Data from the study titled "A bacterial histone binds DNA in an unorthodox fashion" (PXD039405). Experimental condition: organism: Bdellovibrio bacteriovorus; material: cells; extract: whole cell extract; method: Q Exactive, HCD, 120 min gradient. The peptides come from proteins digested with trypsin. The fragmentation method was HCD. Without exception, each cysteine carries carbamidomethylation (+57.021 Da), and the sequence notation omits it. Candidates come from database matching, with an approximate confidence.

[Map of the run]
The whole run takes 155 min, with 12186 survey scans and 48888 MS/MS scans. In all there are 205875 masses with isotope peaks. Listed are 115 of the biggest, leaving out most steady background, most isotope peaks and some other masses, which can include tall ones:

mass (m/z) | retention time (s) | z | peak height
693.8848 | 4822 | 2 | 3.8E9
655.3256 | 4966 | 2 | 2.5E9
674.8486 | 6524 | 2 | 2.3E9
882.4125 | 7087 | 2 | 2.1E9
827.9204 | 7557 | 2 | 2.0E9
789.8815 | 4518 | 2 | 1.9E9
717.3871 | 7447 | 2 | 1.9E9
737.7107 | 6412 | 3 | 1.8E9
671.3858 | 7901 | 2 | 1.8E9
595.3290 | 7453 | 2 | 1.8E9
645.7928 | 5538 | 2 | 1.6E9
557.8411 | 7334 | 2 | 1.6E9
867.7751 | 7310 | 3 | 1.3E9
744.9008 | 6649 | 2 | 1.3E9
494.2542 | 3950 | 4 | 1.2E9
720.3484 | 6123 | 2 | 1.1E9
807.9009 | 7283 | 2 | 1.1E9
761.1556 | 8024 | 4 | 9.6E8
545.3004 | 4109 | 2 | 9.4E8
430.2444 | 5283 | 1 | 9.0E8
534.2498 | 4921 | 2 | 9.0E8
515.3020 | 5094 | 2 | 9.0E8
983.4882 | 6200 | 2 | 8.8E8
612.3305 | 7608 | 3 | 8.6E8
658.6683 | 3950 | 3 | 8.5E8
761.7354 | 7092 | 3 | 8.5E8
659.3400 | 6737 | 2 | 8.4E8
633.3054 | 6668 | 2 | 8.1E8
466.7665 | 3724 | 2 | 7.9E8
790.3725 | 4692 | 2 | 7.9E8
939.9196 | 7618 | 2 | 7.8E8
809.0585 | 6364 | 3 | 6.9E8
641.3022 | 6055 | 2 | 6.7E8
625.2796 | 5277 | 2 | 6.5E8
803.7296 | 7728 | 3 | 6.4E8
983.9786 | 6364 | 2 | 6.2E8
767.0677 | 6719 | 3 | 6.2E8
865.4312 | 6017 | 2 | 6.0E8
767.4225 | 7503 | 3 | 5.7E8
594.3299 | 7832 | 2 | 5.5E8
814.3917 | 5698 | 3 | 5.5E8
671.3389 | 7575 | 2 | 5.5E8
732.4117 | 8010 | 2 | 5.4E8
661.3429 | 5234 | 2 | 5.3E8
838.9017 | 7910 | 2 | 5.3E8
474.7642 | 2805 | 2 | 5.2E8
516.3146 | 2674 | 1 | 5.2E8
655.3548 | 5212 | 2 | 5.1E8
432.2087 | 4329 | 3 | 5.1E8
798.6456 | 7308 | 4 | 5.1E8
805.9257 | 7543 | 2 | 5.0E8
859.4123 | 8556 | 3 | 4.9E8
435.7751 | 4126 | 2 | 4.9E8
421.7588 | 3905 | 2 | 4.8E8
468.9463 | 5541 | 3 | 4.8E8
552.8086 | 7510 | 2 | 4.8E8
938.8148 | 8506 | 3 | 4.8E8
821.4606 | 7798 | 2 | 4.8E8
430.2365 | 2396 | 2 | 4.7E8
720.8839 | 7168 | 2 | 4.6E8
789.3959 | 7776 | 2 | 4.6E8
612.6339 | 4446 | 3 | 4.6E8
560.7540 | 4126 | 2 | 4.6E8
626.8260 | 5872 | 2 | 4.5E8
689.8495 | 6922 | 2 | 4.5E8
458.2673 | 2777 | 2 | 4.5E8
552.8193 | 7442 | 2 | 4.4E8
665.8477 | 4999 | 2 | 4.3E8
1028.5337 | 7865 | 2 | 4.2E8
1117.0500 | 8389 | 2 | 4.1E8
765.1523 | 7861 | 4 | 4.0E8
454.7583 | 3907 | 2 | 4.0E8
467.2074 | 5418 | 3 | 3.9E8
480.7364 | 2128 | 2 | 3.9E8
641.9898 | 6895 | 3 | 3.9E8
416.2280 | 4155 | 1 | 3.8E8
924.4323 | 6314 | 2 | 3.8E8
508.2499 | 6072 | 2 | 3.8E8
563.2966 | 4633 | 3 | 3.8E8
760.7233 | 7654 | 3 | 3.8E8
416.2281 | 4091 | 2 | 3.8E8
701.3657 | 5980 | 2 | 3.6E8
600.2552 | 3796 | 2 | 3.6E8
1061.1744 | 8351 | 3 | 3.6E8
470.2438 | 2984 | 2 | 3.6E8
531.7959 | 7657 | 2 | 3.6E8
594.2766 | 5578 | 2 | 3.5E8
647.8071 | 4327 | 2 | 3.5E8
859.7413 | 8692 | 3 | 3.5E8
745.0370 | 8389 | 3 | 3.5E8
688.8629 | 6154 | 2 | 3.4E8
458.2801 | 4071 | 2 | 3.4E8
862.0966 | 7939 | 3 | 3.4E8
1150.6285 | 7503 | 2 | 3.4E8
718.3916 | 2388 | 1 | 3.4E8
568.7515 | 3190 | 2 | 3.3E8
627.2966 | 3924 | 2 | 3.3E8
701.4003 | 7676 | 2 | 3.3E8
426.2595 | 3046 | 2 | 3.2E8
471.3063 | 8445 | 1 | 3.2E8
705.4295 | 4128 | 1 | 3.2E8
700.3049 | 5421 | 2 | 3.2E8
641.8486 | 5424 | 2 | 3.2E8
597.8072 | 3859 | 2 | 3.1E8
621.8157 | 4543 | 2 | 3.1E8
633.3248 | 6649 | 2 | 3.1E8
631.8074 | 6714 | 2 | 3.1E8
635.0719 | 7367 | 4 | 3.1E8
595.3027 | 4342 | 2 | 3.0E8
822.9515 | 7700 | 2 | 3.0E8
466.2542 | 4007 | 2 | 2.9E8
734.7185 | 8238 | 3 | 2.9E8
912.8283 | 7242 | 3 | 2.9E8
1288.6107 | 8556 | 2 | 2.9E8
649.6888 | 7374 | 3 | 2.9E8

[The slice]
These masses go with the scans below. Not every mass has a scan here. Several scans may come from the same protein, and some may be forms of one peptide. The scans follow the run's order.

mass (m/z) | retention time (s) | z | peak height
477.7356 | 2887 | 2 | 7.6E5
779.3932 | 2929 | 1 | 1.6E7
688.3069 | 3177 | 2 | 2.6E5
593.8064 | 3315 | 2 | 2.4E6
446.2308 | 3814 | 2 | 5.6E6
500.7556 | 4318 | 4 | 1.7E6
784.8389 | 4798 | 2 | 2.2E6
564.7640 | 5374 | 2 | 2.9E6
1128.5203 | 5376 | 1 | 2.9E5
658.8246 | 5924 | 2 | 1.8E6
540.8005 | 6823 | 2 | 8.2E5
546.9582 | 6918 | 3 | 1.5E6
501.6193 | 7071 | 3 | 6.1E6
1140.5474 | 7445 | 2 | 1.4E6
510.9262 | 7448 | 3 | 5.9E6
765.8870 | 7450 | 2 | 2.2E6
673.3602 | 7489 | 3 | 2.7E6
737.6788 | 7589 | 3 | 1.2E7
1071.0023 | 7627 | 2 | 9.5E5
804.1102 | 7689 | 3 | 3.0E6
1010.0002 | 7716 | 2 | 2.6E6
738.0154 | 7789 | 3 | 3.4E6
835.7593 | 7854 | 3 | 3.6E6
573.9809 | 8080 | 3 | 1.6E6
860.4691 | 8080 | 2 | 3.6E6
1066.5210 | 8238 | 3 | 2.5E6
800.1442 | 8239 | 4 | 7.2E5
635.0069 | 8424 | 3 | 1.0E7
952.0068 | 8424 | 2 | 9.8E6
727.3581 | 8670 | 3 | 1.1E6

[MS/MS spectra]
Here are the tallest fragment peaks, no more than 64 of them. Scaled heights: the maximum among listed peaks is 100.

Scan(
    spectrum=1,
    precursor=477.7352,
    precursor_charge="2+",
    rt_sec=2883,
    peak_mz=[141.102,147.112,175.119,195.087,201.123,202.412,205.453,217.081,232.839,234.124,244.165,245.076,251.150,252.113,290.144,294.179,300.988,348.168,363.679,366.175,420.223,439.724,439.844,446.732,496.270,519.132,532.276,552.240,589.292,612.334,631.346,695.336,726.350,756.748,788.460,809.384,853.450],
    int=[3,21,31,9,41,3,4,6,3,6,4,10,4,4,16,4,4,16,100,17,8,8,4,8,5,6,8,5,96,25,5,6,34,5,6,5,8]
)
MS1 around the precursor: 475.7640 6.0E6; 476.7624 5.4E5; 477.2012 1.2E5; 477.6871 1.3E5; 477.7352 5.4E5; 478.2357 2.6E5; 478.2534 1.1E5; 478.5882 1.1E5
Leading candidate: DIHGLEDR (prob. 0.99)
Source protein: Chromosomal replication initiator protein DnaA (dnaA, Q6MRS1)
Ion assignments:
175.12,y1
195.09,internal HG
201.12,a2
217.08,internal ED-CO
245.08,internal ED
251.15,internal IH
290.14,y2
348.17,b3-H2O
363.68,y6²⁺
366.18,b3
420.22,y7²⁺
532.28,y4
589.29,y5
726.35,y6

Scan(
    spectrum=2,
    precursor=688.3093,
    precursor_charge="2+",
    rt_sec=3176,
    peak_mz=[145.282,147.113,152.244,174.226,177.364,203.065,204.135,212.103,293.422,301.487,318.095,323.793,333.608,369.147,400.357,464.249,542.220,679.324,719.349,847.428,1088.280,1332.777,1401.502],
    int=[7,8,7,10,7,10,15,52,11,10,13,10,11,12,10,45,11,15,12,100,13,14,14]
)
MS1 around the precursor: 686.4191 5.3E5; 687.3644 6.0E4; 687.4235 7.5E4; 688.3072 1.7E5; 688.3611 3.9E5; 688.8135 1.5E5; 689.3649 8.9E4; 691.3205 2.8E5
Leading candidate: SDDPNPANTPYGK (prob. 0.99)
Source protein: Uncharacterized protein (Bd2429, Q6MKG4)
Ion assignments:
147.11,y1
203.07,b2
204.14,y2
212.10,internal PN
318.10,b3
464.25,y4
847.43,y8

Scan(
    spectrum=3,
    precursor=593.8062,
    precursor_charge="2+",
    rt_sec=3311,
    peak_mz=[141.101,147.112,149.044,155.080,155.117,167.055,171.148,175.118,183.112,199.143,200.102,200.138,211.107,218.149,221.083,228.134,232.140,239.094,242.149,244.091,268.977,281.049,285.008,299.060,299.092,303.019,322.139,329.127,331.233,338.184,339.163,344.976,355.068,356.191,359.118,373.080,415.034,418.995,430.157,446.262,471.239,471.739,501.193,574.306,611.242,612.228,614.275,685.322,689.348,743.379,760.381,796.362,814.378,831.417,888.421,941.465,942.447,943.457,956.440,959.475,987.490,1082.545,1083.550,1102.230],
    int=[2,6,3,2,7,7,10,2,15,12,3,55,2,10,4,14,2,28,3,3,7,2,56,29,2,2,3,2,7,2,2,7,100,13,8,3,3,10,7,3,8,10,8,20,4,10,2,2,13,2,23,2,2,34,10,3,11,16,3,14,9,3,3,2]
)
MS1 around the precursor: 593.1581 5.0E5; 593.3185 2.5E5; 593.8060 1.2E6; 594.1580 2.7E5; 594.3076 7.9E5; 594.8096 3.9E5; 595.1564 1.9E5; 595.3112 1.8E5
Leading candidate: NLQAADQDIAK (prob. 0.99)
Source protein: Chromosomal replication initiator protein DnaA (dnaA, Q6MRS1)
Ion assignments:
147.11,y1
200.14,a2
211.11,b2-NH3
218.15,y2
228.13,b2
331.23,y3
338.18,b3-H2O
339.16,b3-NH3
356.19,b3
359.12,internal DQD
430.16,internal ADQD
446.26,y4
471.24,y9-H2O²⁺
689.35,y6
760.38,y7
831.42,y8
941.47,y9-H2O
942.45,y9-NH3
959.48,y9

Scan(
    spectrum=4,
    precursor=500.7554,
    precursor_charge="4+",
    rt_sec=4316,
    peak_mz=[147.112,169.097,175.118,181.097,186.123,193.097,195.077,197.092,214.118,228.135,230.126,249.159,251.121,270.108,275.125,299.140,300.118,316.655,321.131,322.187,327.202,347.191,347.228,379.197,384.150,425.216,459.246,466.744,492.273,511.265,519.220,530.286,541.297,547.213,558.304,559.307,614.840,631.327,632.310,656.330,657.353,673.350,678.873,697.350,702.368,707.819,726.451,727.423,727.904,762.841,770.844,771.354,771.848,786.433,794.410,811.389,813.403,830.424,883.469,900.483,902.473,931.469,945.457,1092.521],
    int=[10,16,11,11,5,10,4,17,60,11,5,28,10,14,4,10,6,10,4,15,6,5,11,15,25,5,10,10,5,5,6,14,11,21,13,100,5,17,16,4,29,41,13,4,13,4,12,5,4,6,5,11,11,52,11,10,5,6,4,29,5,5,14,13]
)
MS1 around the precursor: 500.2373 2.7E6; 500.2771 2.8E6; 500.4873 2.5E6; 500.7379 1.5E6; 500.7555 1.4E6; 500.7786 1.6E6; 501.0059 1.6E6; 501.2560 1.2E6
Leading candidate: not identified
A peptide near this m/z would explain some peaks: LYYQSNHFDQATAHFR, 4+, precursor 500.24. Ions: y1 175.12, y2 322.19, y3 459.25, y4 530.29, y5 631.33, y6 702.37, y7 830.42, y8 945.46, y9 1092.52

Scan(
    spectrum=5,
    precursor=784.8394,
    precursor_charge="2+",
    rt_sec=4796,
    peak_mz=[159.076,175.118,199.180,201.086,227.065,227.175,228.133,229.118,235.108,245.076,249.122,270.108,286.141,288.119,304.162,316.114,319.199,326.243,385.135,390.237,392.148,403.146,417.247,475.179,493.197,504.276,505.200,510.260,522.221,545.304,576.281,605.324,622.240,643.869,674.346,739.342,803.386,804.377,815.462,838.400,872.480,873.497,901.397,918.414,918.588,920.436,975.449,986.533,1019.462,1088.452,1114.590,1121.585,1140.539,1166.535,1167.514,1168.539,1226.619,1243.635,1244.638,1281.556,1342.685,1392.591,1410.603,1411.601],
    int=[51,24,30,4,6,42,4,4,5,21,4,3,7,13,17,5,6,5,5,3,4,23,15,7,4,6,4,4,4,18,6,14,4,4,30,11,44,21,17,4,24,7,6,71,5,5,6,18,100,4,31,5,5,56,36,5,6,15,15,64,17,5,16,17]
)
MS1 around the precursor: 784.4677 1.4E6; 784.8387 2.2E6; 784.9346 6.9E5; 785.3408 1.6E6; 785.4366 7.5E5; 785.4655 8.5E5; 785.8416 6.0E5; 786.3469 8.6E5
Leading candidate: SAEDFTDEEQIER (prob. 0.99)
Source protein: Putative periplasmic protease (Bd1271, Q6MNI3)
Ion assignments:
159.08,b2
175.12,y1
201.09,internal AE
227.07,internal ED-H2O
245.08,internal ED
249.12,internal FT
270.11,b3-H2O
288.12,b3
304.16,y2
316.11,internal AED
385.14,b4-H2O
392.15,internal EDF
403.15,b4
417.25,y3
545.30,y4
674.35,y5
803.39,y6
901.40,y7-NH3
918.41,y7
1019.46,y8
1166.54,y9
1281.56,y10
1392.59,y11-H2O
1410.60,y11
1411.60,y11 iso1

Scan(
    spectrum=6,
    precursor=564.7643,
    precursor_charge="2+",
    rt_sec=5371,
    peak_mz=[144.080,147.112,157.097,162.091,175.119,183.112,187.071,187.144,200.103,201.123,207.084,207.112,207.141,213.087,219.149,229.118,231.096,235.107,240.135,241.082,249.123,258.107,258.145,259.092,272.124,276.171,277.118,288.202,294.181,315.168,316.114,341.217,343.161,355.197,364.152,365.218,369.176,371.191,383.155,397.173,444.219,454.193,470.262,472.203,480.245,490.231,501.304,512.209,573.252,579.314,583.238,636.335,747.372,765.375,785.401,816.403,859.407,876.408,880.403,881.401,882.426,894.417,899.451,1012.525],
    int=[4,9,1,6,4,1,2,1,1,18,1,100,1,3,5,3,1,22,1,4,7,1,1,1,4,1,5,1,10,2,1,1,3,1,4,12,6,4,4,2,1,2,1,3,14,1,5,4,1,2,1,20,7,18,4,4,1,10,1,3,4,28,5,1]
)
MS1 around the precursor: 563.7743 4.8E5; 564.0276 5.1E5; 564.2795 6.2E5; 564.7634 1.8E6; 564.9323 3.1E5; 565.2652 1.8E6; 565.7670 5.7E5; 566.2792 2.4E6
Leading candidate: SFEEGVDAFK (prob. 0.99)
Source protein: Putative periplasmic protease (Bd1271, Q6MNI3)
Ion assignments:
147.11,y1
157.10,internal GV
187.07,internal EG
207.11,a2
231.10,internal EE-CO
235.11,b2
241.08,internal EE-H2O
249.12,internal FE-CO
259.09,internal EE
272.12,internal GVD
276.17,y2-H2O
277.12,internal FE
294.18,y2
316.11,internal EEG
343.16,internal GVDA
364.15,b3
365.22,y3
480.25,y4
579.31,y5
636.34,y6
747.37,y7-H2O
765.38,y7
876.41,y8-H2O
894.42,y8

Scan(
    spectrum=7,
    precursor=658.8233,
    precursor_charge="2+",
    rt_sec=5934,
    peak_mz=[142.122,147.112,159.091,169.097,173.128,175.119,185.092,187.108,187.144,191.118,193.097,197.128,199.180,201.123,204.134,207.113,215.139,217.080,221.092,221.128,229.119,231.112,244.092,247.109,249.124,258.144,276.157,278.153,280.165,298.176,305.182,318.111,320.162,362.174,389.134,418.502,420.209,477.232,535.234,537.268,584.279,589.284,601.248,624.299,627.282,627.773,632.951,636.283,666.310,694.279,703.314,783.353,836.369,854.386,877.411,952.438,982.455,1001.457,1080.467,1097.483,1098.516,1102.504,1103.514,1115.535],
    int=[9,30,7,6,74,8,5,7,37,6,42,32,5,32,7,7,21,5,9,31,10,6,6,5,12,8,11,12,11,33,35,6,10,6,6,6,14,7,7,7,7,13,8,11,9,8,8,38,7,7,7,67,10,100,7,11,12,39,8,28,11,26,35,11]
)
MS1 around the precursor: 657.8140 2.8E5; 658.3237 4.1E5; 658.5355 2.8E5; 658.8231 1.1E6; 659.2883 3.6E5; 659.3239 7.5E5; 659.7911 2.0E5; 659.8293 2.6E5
Leading candidate: LTTFAFTDDGTK (prob. 0.99)
Source protein: Putative TolB protein (Bd3356, Q6MI23)
Ion assignments:
147.11,y1
187.14,a2
197.13,b2-H2O
215.14,b2
217.08,internal TD
221.13,internal TF-CO
231.11,internal TF-H2O
249.12,internal TF
298.18,b3-H2O
305.18,y3
320.16,internal TFA
420.21,y4
535.23,y5
636.28,y6
783.35,y7
854.39,y8
1001.46,y9
1102.50,y10
1103.51,y10 iso1
Likely also present: GYDGGPFFSADGK, 2+, precursor 659.29. Ions: y2 204.13, b2 221.09, y5 477.23, y6 624.30, b7 694.28, y11 1097.48

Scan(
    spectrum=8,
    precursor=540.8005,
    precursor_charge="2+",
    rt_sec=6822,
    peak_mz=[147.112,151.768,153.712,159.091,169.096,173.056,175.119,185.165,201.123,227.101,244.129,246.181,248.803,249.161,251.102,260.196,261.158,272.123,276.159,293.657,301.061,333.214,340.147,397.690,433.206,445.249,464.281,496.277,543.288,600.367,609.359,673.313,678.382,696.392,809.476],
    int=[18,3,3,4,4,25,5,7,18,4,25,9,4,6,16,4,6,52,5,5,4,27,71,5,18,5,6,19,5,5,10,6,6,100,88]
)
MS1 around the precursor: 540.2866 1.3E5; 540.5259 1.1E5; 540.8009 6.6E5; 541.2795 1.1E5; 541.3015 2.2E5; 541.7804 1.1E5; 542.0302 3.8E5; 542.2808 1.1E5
Leading candidate: DGVLSLYSVK (prob. 0.99)
Source protein: Putative TolB protein (Bd3356, Q6MI23)
Ion assignments:
147.11,y1
173.06,b2
201.12,internal LS
244.13,a3
246.18,y2
251.10,internal YS
272.12,b3
333.21,y3
496.28,y4
609.36,y5
678.38,y6-H2O
696.39,y6
809.48,y7

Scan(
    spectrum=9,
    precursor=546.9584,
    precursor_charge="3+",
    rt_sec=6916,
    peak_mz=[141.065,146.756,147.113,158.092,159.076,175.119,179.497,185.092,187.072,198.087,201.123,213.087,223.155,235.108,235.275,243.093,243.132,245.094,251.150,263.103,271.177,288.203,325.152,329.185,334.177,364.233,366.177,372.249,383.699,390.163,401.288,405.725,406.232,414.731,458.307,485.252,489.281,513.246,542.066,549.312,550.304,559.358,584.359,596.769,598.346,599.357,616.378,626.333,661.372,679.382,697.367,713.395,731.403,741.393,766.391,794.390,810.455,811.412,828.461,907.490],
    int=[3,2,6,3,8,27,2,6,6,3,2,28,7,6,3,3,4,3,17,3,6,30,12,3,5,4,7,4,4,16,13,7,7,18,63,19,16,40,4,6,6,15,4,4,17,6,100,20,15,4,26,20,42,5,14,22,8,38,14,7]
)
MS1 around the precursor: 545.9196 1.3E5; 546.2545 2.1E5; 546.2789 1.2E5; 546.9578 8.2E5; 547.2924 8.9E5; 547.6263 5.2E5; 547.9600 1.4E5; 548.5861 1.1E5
Leading candidate: FDLHIANPDGTGLLR (prob. 0.99)
Source protein: Putative TolB protein (Bd3356, Q6MI23)
Ion assignments:
141.07,internal GT-H2O
158.09,y1-NH3
159.08,internal GT
175.12,y1
185.09,internal PD-CO
213.09,internal PD
223.16,internal LH-CO
235.11,a2
245.09,b2-H2O
251.15,internal LH
263.10,b2
271.18,y2-NH3
288.20,y2
364.23,internal LHI
366.18,internal DLH
401.29,y3
405.73,y8-H2O²⁺
414.73,y8²⁺
458.31,y4
485.25,a4
513.25,b4
559.36,y5
599.36,y6-NH3
616.38,y6
626.33,b5
697.37,b6
713.40,y7-H2O
731.40,y7
794.39,b7-NH3
810.46,y8-H2O
811.41,b7
828.46,y8

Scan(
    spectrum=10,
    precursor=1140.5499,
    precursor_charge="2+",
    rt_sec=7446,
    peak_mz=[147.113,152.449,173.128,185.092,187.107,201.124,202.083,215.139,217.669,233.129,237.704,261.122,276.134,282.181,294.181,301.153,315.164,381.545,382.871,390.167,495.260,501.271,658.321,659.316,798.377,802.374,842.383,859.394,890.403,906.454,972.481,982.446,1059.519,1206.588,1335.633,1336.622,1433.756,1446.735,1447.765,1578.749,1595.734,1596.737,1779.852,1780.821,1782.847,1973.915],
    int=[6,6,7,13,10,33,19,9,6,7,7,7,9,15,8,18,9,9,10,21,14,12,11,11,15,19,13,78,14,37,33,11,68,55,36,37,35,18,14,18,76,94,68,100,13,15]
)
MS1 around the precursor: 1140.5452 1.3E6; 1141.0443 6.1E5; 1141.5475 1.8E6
Leading candidate: unidentified

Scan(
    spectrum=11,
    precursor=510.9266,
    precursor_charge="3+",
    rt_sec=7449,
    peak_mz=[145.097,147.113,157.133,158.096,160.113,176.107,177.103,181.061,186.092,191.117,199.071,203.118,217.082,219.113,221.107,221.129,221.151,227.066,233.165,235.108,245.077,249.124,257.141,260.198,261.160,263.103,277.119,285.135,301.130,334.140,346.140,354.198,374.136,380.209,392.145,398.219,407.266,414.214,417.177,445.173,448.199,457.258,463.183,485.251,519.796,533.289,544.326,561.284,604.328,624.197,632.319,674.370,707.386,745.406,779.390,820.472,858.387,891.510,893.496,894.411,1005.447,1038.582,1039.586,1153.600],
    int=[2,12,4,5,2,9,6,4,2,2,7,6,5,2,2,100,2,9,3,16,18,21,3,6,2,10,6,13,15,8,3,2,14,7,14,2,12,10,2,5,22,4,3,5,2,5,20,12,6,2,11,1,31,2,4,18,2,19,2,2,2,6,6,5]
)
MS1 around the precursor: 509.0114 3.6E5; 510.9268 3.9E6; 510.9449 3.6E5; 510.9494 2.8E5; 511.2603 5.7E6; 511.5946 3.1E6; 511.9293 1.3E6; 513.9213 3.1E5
Leading candidate: TFEDFAIYHFIK (prob. 0.99)
Source protein: Putative periplasmic protease (Bd1271, Q6MNI3)
Ion assignments:
147.11,y1
191.12,internal FA-CO
217.08,internal ED-CO
219.11,internal FA
221.13,a2
227.07,internal ED-H2O
233.17,internal FI-CO
235.11,internal DF-CO
245.08,internal ED
249.12,b2
257.14,internal HF-CO
260.20,y2
261.16,internal FI
263.10,internal DF
277.12,internal FE
285.14,internal HF
301.13,internal YH
334.14,internal DFA
354.20,y5²⁺
374.14,internal FED-H2O
392.15,internal FED
398.22,internal HFI
407.27,y3
414.21,internal IYH
448.20,internal YHF
463.18,internal EDFA
485.25,internal AIYH
519.80,y8²⁺
544.33,y4
561.28,internal IYHF
707.39,y5
820.47,y6
891.51,y7
1038.58,y8
1039.59,y8 iso1
1153.60,y9

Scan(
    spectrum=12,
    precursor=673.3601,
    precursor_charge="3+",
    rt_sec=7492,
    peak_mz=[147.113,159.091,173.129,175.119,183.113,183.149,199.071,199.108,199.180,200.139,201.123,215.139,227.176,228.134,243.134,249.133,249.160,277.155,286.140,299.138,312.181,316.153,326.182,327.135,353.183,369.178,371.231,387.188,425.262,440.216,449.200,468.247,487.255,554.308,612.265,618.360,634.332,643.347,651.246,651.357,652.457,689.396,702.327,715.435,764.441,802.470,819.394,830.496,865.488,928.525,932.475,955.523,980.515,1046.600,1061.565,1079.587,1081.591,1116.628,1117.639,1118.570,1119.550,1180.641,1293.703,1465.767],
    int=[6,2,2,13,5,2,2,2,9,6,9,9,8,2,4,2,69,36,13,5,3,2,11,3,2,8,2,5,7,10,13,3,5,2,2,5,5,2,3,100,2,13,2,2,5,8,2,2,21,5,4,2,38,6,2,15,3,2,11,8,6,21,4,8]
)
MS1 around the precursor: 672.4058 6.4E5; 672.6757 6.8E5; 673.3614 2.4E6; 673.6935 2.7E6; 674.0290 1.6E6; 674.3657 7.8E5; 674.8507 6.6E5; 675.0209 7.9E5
Leading candidate: LYYIGDITVDTIPEIHR (prob. 0.99)
Source protein: Putative TolB protein (Bd3356, Q6MI23)
Ion assignments:
173.13,internal TV-CO
175.12,y1
183.11,internal TV-H2O
201.12,internal TV
215.14,internal IT
243.13,internal EI
249.16,a2
277.16,b2
286.14,internal IGD
299.14,internal YY-CO
312.18,y2
316.15,internal TVD
326.18,y5²⁺
327.14,internal YY
387.19,internal GDIT
425.26,y3
440.22,b3
449.20,internal YIGD
554.31,y4
634.33,y5-NH3
651.36,y5
764.44,y6
865.49,y7
980.52,y8
1061.57,y9-H2O
1079.59,y9
1180.64,y10
1293.70,y11
1465.77,y13

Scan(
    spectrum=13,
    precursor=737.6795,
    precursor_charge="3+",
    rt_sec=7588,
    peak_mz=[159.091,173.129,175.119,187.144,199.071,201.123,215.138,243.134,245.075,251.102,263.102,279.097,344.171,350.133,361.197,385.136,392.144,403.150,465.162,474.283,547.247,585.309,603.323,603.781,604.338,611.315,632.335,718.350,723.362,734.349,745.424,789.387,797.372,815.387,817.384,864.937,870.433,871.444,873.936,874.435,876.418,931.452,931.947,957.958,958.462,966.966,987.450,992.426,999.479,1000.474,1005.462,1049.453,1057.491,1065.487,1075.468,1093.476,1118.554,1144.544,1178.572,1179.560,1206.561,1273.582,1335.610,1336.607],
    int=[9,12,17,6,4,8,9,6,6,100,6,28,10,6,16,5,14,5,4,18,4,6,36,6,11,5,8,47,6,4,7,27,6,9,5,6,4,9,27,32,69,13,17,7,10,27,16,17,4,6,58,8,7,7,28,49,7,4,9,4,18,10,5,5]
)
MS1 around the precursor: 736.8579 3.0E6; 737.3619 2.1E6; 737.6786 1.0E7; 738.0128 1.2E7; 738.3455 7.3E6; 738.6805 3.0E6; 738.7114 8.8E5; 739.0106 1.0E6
Leading candidate: DYADLREETIESADEIWR (prob. 0.99)
Source protein: Putative periplasmic protease (Bd1271, Q6MNI3)
Ion assignments:
159.09,immonium W
175.12,y1
187.14,internal TI-CO
215.14,internal TI
243.13,internal IE
245.08,internal DE
251.10,a2
279.10,b2
344.17,y2-NH3
350.13,b3
361.20,y2
465.16,b4
474.28,y3
547.25,b9²⁺
585.31,y4-H2O
603.32,y4
603.78,b10²⁺
718.35,y5
734.35,b6
789.39,y6
817.38,y13²⁺
864.94,y14-H2O²⁺
873.94,y14²⁺
874.44,y14²⁺ iso1
876.42,y7
931.45,y15²⁺
931.95,y15²⁺ iso1
957.96,y16-H2O²⁺
958.46,y16-NH3²⁺
966.97,y16²⁺
987.45,y8-H2O
992.43,b8
1005.46,y8
1065.49,a9
1075.47,b9-H2O
1093.48,b9
1118.55,y9
1178.57,a10
1206.56,b10
1335.61,b11
1336.61,b11 iso1

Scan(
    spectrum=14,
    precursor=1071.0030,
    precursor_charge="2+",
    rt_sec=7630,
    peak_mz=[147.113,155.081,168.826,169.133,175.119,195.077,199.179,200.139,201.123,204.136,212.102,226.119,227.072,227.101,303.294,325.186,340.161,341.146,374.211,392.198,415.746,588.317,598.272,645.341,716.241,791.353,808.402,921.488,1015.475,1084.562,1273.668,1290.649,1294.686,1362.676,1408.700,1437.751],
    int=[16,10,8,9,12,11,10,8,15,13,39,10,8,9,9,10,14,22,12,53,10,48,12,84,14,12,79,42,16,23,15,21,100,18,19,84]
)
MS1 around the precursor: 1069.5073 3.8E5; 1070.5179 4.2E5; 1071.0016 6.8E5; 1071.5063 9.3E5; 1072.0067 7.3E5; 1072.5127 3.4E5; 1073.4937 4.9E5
Leading candidate: NPGADDYNPLYIYGPVGMGK (prob. 0.99)
Source protein: Chromosomal replication initiator protein DnaA (dnaA, Q6MRS1)
Ion assignments:
147.11,y1
155.08,internal PG
195.08,b2-NH3
204.14,y2
212.10,b2
226.12,internal PGA
325.19,internal NPL
340.16,b4
341.15,internal PGAD
392.20,y4
588.32,y6
645.34,y7
808.40,y8
921.49,y9
1084.56,y10
1294.69,y12

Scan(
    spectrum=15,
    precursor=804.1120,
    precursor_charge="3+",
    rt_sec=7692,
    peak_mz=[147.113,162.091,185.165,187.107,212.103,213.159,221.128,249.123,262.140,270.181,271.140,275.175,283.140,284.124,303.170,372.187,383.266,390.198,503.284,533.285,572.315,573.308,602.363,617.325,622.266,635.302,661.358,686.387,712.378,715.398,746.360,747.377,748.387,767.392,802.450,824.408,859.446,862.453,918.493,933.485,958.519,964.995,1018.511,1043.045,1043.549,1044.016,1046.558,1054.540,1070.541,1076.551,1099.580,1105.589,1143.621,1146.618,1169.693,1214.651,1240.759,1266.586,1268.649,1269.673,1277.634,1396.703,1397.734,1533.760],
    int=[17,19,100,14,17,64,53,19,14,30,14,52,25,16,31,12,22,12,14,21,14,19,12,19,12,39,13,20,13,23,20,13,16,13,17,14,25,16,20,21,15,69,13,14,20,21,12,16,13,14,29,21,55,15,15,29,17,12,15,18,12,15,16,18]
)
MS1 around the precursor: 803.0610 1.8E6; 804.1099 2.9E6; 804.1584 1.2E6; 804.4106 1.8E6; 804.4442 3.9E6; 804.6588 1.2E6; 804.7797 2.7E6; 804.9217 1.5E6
Leading candidate: LVLGVPNALHQYFVIENLQDK (prob. 0.99)
Source protein: Chromosomal replication initiator protein DnaA (dnaA, Q6MRS1)
Ion assignments:
147.11,y1
185.17,a2
213.16,b2
262.14,y2
270.18,internal VLG
283.14,internal PNA
372.19,y3-H2O
383.27,b4
390.20,y3
503.28,y4
533.29,internal PNALH
617.33,y5
746.36,y6
767.39,y12²⁺
859.45,y7
958.52,y8
965.00,y16²⁺
1043.05,y18²⁺
1043.55,y18²⁺ iso1
1099.58,y19²⁺
1105.59,y9
1268.65,y10
1396.70,y11
1533.76,y12

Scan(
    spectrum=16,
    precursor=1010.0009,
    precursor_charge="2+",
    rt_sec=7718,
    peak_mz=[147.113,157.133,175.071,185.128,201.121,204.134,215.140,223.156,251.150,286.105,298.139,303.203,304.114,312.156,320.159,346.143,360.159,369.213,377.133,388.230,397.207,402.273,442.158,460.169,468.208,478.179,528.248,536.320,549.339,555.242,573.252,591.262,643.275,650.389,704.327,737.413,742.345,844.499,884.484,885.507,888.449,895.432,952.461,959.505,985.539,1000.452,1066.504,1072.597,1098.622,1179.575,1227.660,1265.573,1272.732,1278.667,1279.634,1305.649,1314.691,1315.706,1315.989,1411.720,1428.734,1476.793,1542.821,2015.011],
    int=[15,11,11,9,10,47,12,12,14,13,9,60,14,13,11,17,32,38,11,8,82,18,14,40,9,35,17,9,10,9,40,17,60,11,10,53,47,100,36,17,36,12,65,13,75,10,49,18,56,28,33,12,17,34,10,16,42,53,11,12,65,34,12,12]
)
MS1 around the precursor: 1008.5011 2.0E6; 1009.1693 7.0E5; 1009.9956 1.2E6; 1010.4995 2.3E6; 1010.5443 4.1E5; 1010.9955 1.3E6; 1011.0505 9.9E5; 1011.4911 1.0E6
Leading candidate: SSSDTLNSELTFSTFVVGK (prob. 0.99)
Source protein: Chromosomal replication initiator protein DnaA (dnaA, Q6MRS1)
Ion assignments:
147.11,y1
175.07,b2
204.13,y2
215.14,internal TL
286.11,internal SDT-H2O
303.20,y3
304.11,internal SDT
377.13,b4
402.27,y4
460.17,b5-H2O
478.18,b5
549.34,y5
573.25,b6-H2O
591.26,b6
650.39,y6
737.41,y7
884.48,y8
985.54,y9
1098.62,y10
1227.66,y11
1314.69,y12
1315.71,y12 iso1
1411.72,y13-NH3
1428.73,y13

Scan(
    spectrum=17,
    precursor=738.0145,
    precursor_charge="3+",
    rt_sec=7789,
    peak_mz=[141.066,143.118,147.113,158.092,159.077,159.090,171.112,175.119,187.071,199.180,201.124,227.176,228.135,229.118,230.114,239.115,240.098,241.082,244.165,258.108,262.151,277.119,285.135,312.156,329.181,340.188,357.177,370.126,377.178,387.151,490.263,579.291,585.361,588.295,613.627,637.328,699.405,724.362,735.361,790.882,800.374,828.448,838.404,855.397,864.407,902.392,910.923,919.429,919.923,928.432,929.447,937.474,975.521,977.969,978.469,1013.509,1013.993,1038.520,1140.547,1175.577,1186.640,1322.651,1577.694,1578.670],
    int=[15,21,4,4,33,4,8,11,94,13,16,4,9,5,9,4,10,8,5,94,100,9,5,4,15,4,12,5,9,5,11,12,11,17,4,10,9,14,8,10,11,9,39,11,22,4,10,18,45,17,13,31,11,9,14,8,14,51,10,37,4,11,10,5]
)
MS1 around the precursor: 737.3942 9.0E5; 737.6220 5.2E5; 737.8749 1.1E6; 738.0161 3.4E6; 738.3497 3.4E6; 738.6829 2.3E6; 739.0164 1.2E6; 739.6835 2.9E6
Leading candidate: GEAVQEEFFHTVNSFIDSR (prob. 0.99)
Source protein: Chromosomal replication initiator protein DnaA (dnaA, Q6MRS1)
Ion assignments:
143.12,internal AV-CO
158.09,y1-NH3
159.08,a2
171.11,internal AV
175.12,y1
187.07,b2
201.12,internal TV
228.14,internal VQ
229.12,internal ID
230.11,a3
239.12,internal HT
240.10,b3-H2O
258.11,b3
262.15,y2
277.12,internal EF
285.14,internal FH
329.18,a4
357.18,b4
377.18,y3
387.15,internal QEE
490.26,y4
579.29,y10-H2O²⁺
588.30,y10²⁺
637.33,y5
724.36,y6
735.36,y12²⁺
790.88,y13-H2O²⁺
838.40,y7
855.40,y14-H2O²⁺
864.41,y14²⁺
919.43,y15-H2O²⁺
919.92,y15-NH3²⁺
928.43,y15²⁺
937.47,y8
977.97,y16²⁺
978.47,y16²⁺ iso1
1038.52,y9
1175.58,y10
1322.65,y11

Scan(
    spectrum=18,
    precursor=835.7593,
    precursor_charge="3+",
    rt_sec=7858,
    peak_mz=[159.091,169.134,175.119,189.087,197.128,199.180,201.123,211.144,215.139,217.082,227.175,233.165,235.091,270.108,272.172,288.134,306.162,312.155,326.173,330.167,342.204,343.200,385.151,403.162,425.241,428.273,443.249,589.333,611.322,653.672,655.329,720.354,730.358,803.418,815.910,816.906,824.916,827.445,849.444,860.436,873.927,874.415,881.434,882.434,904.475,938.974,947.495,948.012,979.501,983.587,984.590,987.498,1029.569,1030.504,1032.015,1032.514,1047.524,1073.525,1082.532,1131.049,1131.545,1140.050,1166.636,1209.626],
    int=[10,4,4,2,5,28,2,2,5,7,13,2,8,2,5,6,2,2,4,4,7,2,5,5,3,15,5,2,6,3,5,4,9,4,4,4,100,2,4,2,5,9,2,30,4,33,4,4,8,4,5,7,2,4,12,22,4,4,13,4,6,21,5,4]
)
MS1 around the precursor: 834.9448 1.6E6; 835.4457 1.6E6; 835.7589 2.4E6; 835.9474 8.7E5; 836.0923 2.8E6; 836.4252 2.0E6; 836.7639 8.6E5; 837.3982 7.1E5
Leading candidate: LLDTWLDPIEYVSTTGSADRPR (prob. 0.99)
Source protein: Chromosomal replication initiator protein DnaA (dnaA, Q6MRS1)
Ion assignments:
159.09,immonium W
175.12,y1
189.09,internal ST
199.18,a2
211.14,internal PI
217.08,internal DT
227.18,b2
272.17,y2
288.13,internal TW
312.16,internal LDT-H2O
326.17,internal LDP
330.17,internal LDT
342.20,b3
385.15,internal DTW-H2O
403.16,internal DTW
425.24,b4-H2O
428.27,y3
443.25,b4
611.32,b5-H2O
655.33,y12²⁺
815.91,y15-H2O²⁺
824.92,y15²⁺
873.93,y16-NH3²⁺
882.43,y16²⁺
938.97,y17²⁺
1030.50,y10-NH3
1032.02,y18²⁺
1032.51,y18²⁺ iso1
1047.52,y10
1073.53,y19-H2O²⁺
1082.53,y19²⁺
1131.05,y20-H2O²⁺
1131.55,y20-NH3²⁺
1140.05,y20²⁺

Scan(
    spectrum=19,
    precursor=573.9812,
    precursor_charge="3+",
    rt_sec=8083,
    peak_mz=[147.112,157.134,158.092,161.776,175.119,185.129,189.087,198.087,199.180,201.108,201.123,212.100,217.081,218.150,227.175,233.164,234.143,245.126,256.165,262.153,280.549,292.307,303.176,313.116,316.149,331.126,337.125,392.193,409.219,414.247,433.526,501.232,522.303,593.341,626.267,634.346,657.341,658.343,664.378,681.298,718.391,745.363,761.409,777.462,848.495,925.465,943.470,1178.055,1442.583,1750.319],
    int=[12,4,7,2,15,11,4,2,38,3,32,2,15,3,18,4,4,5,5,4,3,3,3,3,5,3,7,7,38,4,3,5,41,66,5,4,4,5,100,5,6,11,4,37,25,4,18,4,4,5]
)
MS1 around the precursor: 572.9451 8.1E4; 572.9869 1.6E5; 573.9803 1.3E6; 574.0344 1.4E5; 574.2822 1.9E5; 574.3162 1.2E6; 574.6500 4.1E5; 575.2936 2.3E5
Leading candidate: LLSEVDSQALAALFSR (prob. 0.99)
Source protein: Putative carboxylesterase (Bd0283, Q6MR18)
Ion assignments:
157.13,internal AL-CO
158.09,y1-NH3
175.12,y1
185.13,internal AL
189.09,internal SE-CO
199.18,a2
201.12,internal LS
217.08,internal SE
227.18,b2
245.13,y2-NH3
256.17,internal ALA
262.15,y2
313.12,internal DSQ-H2O
316.15,internal SEV
331.13,internal DSQ
392.19,y3-NH3
409.22,y3
522.30,y4
593.34,y5
657.34,b6
664.38,y6
777.46,y7
848.50,y8
925.47,b9-H2O
943.47,b9

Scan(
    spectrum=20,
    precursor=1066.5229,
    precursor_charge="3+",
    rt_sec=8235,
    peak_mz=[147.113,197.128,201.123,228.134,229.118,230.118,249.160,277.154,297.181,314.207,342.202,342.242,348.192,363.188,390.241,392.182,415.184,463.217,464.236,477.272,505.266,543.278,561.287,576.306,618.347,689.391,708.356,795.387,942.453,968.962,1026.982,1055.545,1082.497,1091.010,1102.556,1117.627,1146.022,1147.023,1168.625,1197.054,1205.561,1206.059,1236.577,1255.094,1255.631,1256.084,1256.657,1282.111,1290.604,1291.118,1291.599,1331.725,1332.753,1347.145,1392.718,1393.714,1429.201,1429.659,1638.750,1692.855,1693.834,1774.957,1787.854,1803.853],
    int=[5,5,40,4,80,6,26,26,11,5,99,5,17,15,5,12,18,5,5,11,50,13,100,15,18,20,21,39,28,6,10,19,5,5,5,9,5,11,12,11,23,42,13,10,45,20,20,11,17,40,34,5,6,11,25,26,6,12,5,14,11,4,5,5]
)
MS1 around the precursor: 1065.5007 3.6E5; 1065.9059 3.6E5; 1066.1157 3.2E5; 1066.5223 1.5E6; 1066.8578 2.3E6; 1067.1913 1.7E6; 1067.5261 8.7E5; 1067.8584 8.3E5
Leading candidate: DLIYIAVTQEDEDSNVHSLLFSFPTTDK (prob. 0.99)
Source protein: Putative periplasmic protease (Bd1271, Q6MNI3)
Ion assignments:
147.11,y1
201.12,a2
229.12,b2
249.16,internal IY-CO
277.15,internal IY
314.21,a3
342.20,b3
348.19,internal YIA
363.19,y3
390.24,internal LIY
415.18,internal PTTD
463.22,y8-NH3²⁺
464.24,y4
477.27,a4
505.27,b4
543.28,y5-H2O
561.29,y5
576.31,y10-NH3²⁺
618.35,b5
689.39,b6
708.36,y6
795.39,y7
942.45,y8
968.96,y17²⁺
1055.55,y9
1082.50,y19-NH3²⁺
1091.01,y19²⁺
1146.02,y20-H2O²⁺
1168.63,y10
1197.05,y21-NH3²⁺
1205.56,y21²⁺
1206.06,y21²⁺ iso1
1255.09,y22²⁺
1282.11,y23-NH3²⁺
1290.60,y23²⁺
1347.15,y24²⁺
1392.72,y12
1393.71,y12 iso1
1692.86,y15
1787.85,b16-H2O

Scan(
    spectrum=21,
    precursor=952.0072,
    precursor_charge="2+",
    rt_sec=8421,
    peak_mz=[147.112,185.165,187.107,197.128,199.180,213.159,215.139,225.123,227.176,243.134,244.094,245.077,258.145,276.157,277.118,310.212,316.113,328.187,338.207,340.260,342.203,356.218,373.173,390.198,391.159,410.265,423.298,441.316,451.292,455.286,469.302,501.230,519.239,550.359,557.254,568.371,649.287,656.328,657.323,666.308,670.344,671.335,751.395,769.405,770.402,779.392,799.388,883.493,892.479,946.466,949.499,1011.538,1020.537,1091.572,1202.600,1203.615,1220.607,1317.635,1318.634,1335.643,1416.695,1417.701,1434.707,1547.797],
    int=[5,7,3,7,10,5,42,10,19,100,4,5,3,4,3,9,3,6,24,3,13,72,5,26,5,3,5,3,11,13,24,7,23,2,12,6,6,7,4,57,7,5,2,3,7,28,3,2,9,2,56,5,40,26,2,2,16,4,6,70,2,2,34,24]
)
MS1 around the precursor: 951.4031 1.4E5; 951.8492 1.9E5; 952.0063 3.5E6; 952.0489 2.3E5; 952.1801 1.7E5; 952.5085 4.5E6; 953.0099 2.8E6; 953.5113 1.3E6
Leading candidate: ELILVDEAAGLIFENEK (prob. 0.99)
Source protein: Putative periplasmic protease (Bd1271, Q6MNI3)
Ion assignments:
147.11,y1
185.17,internal LV-CO
199.18,internal LI-CO
213.16,internal LV
215.14,a2
225.12,b2-H2O
227.18,internal LI
243.13,b2
244.09,internal EN
245.08,internal DE
258.15,y2-H2O
276.16,y2
277.12,internal FE
316.11,internal DEA
328.19,internal LVD
338.21,b3-H2O
340.26,internal LIL
356.22,b3
373.17,y3-NH3
390.20,y3
391.16,internal FEN
451.29,b4-H2O
469.30,b4
501.23,y4-H2O
519.24,y4
550.36,b5-H2O
568.37,b5
649.29,y5-NH3
666.31,y5
779.39,y6
892.48,y7
949.50,y8
1011.54,b10
1020.54,y9
1091.57,y10
1202.60,y11-H2O
1220.61,y11
1317.64,y12-H2O
1318.63,y12-H2O iso1
1335.64,y12
1416.70,y13-H2O
1417.70,y13-H2O iso1
1434.71,y13
1547.80,y14

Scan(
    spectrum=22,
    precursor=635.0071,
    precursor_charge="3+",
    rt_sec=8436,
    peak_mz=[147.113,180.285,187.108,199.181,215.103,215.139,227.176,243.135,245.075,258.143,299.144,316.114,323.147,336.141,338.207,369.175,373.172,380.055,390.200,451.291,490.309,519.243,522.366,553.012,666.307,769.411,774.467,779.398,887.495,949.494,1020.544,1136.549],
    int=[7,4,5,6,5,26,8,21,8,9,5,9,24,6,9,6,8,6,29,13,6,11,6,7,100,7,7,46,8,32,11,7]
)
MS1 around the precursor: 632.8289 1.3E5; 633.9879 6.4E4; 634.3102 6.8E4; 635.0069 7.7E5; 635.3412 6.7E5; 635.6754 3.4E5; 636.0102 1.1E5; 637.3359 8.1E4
The same neutral mass as scan 21, in a different charge state and at about the same time. Shared peaks include that scan's b2, y1, y3, y4, y5, y6, y8 and y9.
Leading candidate: ELILVDEAAGLIFENEK (prob. 0.99)
Source protein: Putative periplasmic protease (Bd1271, Q6MNI3)
Ion assignments:
147.11,y1
187.11,internal VD-CO
199.18,internal LI-CO
215.10,internal VD
215.14,a2
227.18,internal LI
243.14,b2
258.14,y2-H2O
316.11,internal DEA
338.21,b3-H2O
373.17,y3-NH3
390.20,y3
451.29,b4-H2O
519.24,y4
666.31,y5
779.40,y6
887.50,y16²⁺
949.49,y8
1020.54,y9

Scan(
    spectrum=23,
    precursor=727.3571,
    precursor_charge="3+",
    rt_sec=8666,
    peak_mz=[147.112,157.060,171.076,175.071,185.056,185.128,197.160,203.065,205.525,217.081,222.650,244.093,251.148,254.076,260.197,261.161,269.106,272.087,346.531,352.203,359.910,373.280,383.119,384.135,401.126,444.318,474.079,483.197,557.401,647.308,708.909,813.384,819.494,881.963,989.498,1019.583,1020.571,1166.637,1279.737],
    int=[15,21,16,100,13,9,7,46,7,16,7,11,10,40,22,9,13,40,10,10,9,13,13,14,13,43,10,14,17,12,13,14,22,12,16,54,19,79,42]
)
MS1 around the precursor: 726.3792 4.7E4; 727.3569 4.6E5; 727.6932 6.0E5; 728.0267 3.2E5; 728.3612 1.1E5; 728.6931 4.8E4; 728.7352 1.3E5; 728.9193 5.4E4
Leading candidate: DSSEVDMHLFAEDFIALLK (prob. 0.99)
Source protein: Putative carboxylesterase (Bd0283, Q6MR18)
Ion assignments:
147.11,y1
175.07,a2
185.06,b2-H2O
185.13,internal IA
203.07,b2
217.08,internal SE
251.15,internal HL
260.20,y2
261.16,internal LF
269.11,internal MH
272.09,b3-H2O
373.28,y3
384.14,internal DMH
401.13,b4-H2O
444.32,y4
483.20,internal VDMH
557.40,y5
708.91,y12²⁺
819.49,y7
989.50,y17²⁺
1019.58,y9
1166.64,y10
1279.74,y11

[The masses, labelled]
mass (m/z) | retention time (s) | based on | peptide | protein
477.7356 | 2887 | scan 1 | DIHGLEDR | dnaA
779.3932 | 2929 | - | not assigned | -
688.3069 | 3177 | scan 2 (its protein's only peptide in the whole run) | SDDPNPANTPYGK | Uncharacterized protein (Q6MKG4) (rests on one peptide)
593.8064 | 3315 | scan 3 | NLQAADQDIAK | dnaA
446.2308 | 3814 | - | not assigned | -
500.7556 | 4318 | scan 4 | not assigned | -
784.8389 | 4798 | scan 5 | SAEDFTDEEQIER | Putative periplasmic protease (Q6MNI3)
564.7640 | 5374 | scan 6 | SFEEGVDAFK | Putative periplasmic protease (Q6MNI3)
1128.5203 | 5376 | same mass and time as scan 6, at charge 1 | SFEEGVDAFK | Putative periplasmic protease (Q6MNI3)
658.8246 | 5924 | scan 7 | LTTFAFTDDGTK | Putative TolB protein (Q6MI23)
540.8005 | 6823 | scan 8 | DGVLSLYSVK | Putative TolB protein (Q6MI23)
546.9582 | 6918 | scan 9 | FDLHIANPDGTGLLR | Putative TolB protein (Q6MI23)
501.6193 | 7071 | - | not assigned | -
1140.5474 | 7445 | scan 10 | not assigned | -
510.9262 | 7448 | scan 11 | TFEDFAIYHFIK | Putative periplasmic protease (Q6MNI3)
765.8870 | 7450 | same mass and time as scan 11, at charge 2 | TFEDFAIYHFIK | Putative periplasmic protease (Q6MNI3)
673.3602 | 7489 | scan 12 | LYYIGDITVDTIPEIHR | Putative TolB protein (Q6MI23)
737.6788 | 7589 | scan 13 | DYADLREETIESADEIWR | Putative periplasmic protease (Q6MNI3)
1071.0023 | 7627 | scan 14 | NPGADDYNPLYIYGPVGMGK | dnaA
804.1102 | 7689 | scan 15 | LVLGVPNALHQYFVIENLQDK | dnaA
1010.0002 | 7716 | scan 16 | SSSDTLNSELTFSTFVVGK | dnaA
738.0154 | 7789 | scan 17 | GEAVQEEFFHTVNSFIDSR | dnaA
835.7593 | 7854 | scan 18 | LLDTWLDPIEYVSTTGSADRPR | dnaA
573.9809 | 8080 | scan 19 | LLSEVDSQALAALFSR | Putative carboxylesterase (Q6MR18)
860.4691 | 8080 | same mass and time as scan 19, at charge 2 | LLSEVDSQALAALFSR | Putative carboxylesterase (Q6MR18)
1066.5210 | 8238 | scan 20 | DLIYIAVTQEDEDSNVHSLLFSFPTTDK | Putative periplasmic protease (Q6MNI3)
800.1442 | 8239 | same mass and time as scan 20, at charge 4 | DLIYIAVTQEDEDSNVHSLLFSFPTTDK | Putative periplasmic protease (Q6MNI3)
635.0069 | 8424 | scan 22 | ELILVDEAAGLIFENEK | Putative periplasmic protease (Q6MNI3)
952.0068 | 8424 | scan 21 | ELILVDEAAGLIFENEK | Putative periplasmic protease (Q6MNI3)
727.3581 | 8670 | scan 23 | DSSEVDMHLFAEDFIALLK | Putative carboxylesterase (Q6MR18)

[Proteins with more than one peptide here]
- Scans 1, 3, 14, 15, 16, 17 and 18: 7 peptides of Chromosomal replication initiator protein DnaA (dnaA, Q6MRS1). These scans cover residues 24-66, 127-145, 160-179, 245-263, 276-283 and 446-456 of its 471 residues.
- Scans 5, 6, 11, 13, 20, 21 and 22: 6 peptides of Putative periplasmic protease (Bd1271, Q6MNI3). These scans cover residues 25-41, 63-75, 95-116, 202-219 and 243-270 of its 293 residues.
- Scans 7, 8, 9 and 12: 4 peptides of Putative TolB protein (Bd3356, Q6MI23). These scans cover residues 604-618, 849-860, 911-927 and 1223-1232 of its 1281 residues.
- Scans 19 and 23: 2 peptides of Putative carboxylesterase (Bd0283, Q6MR18). These scans cover residues 64-82 and 213-228 of its 258 residues.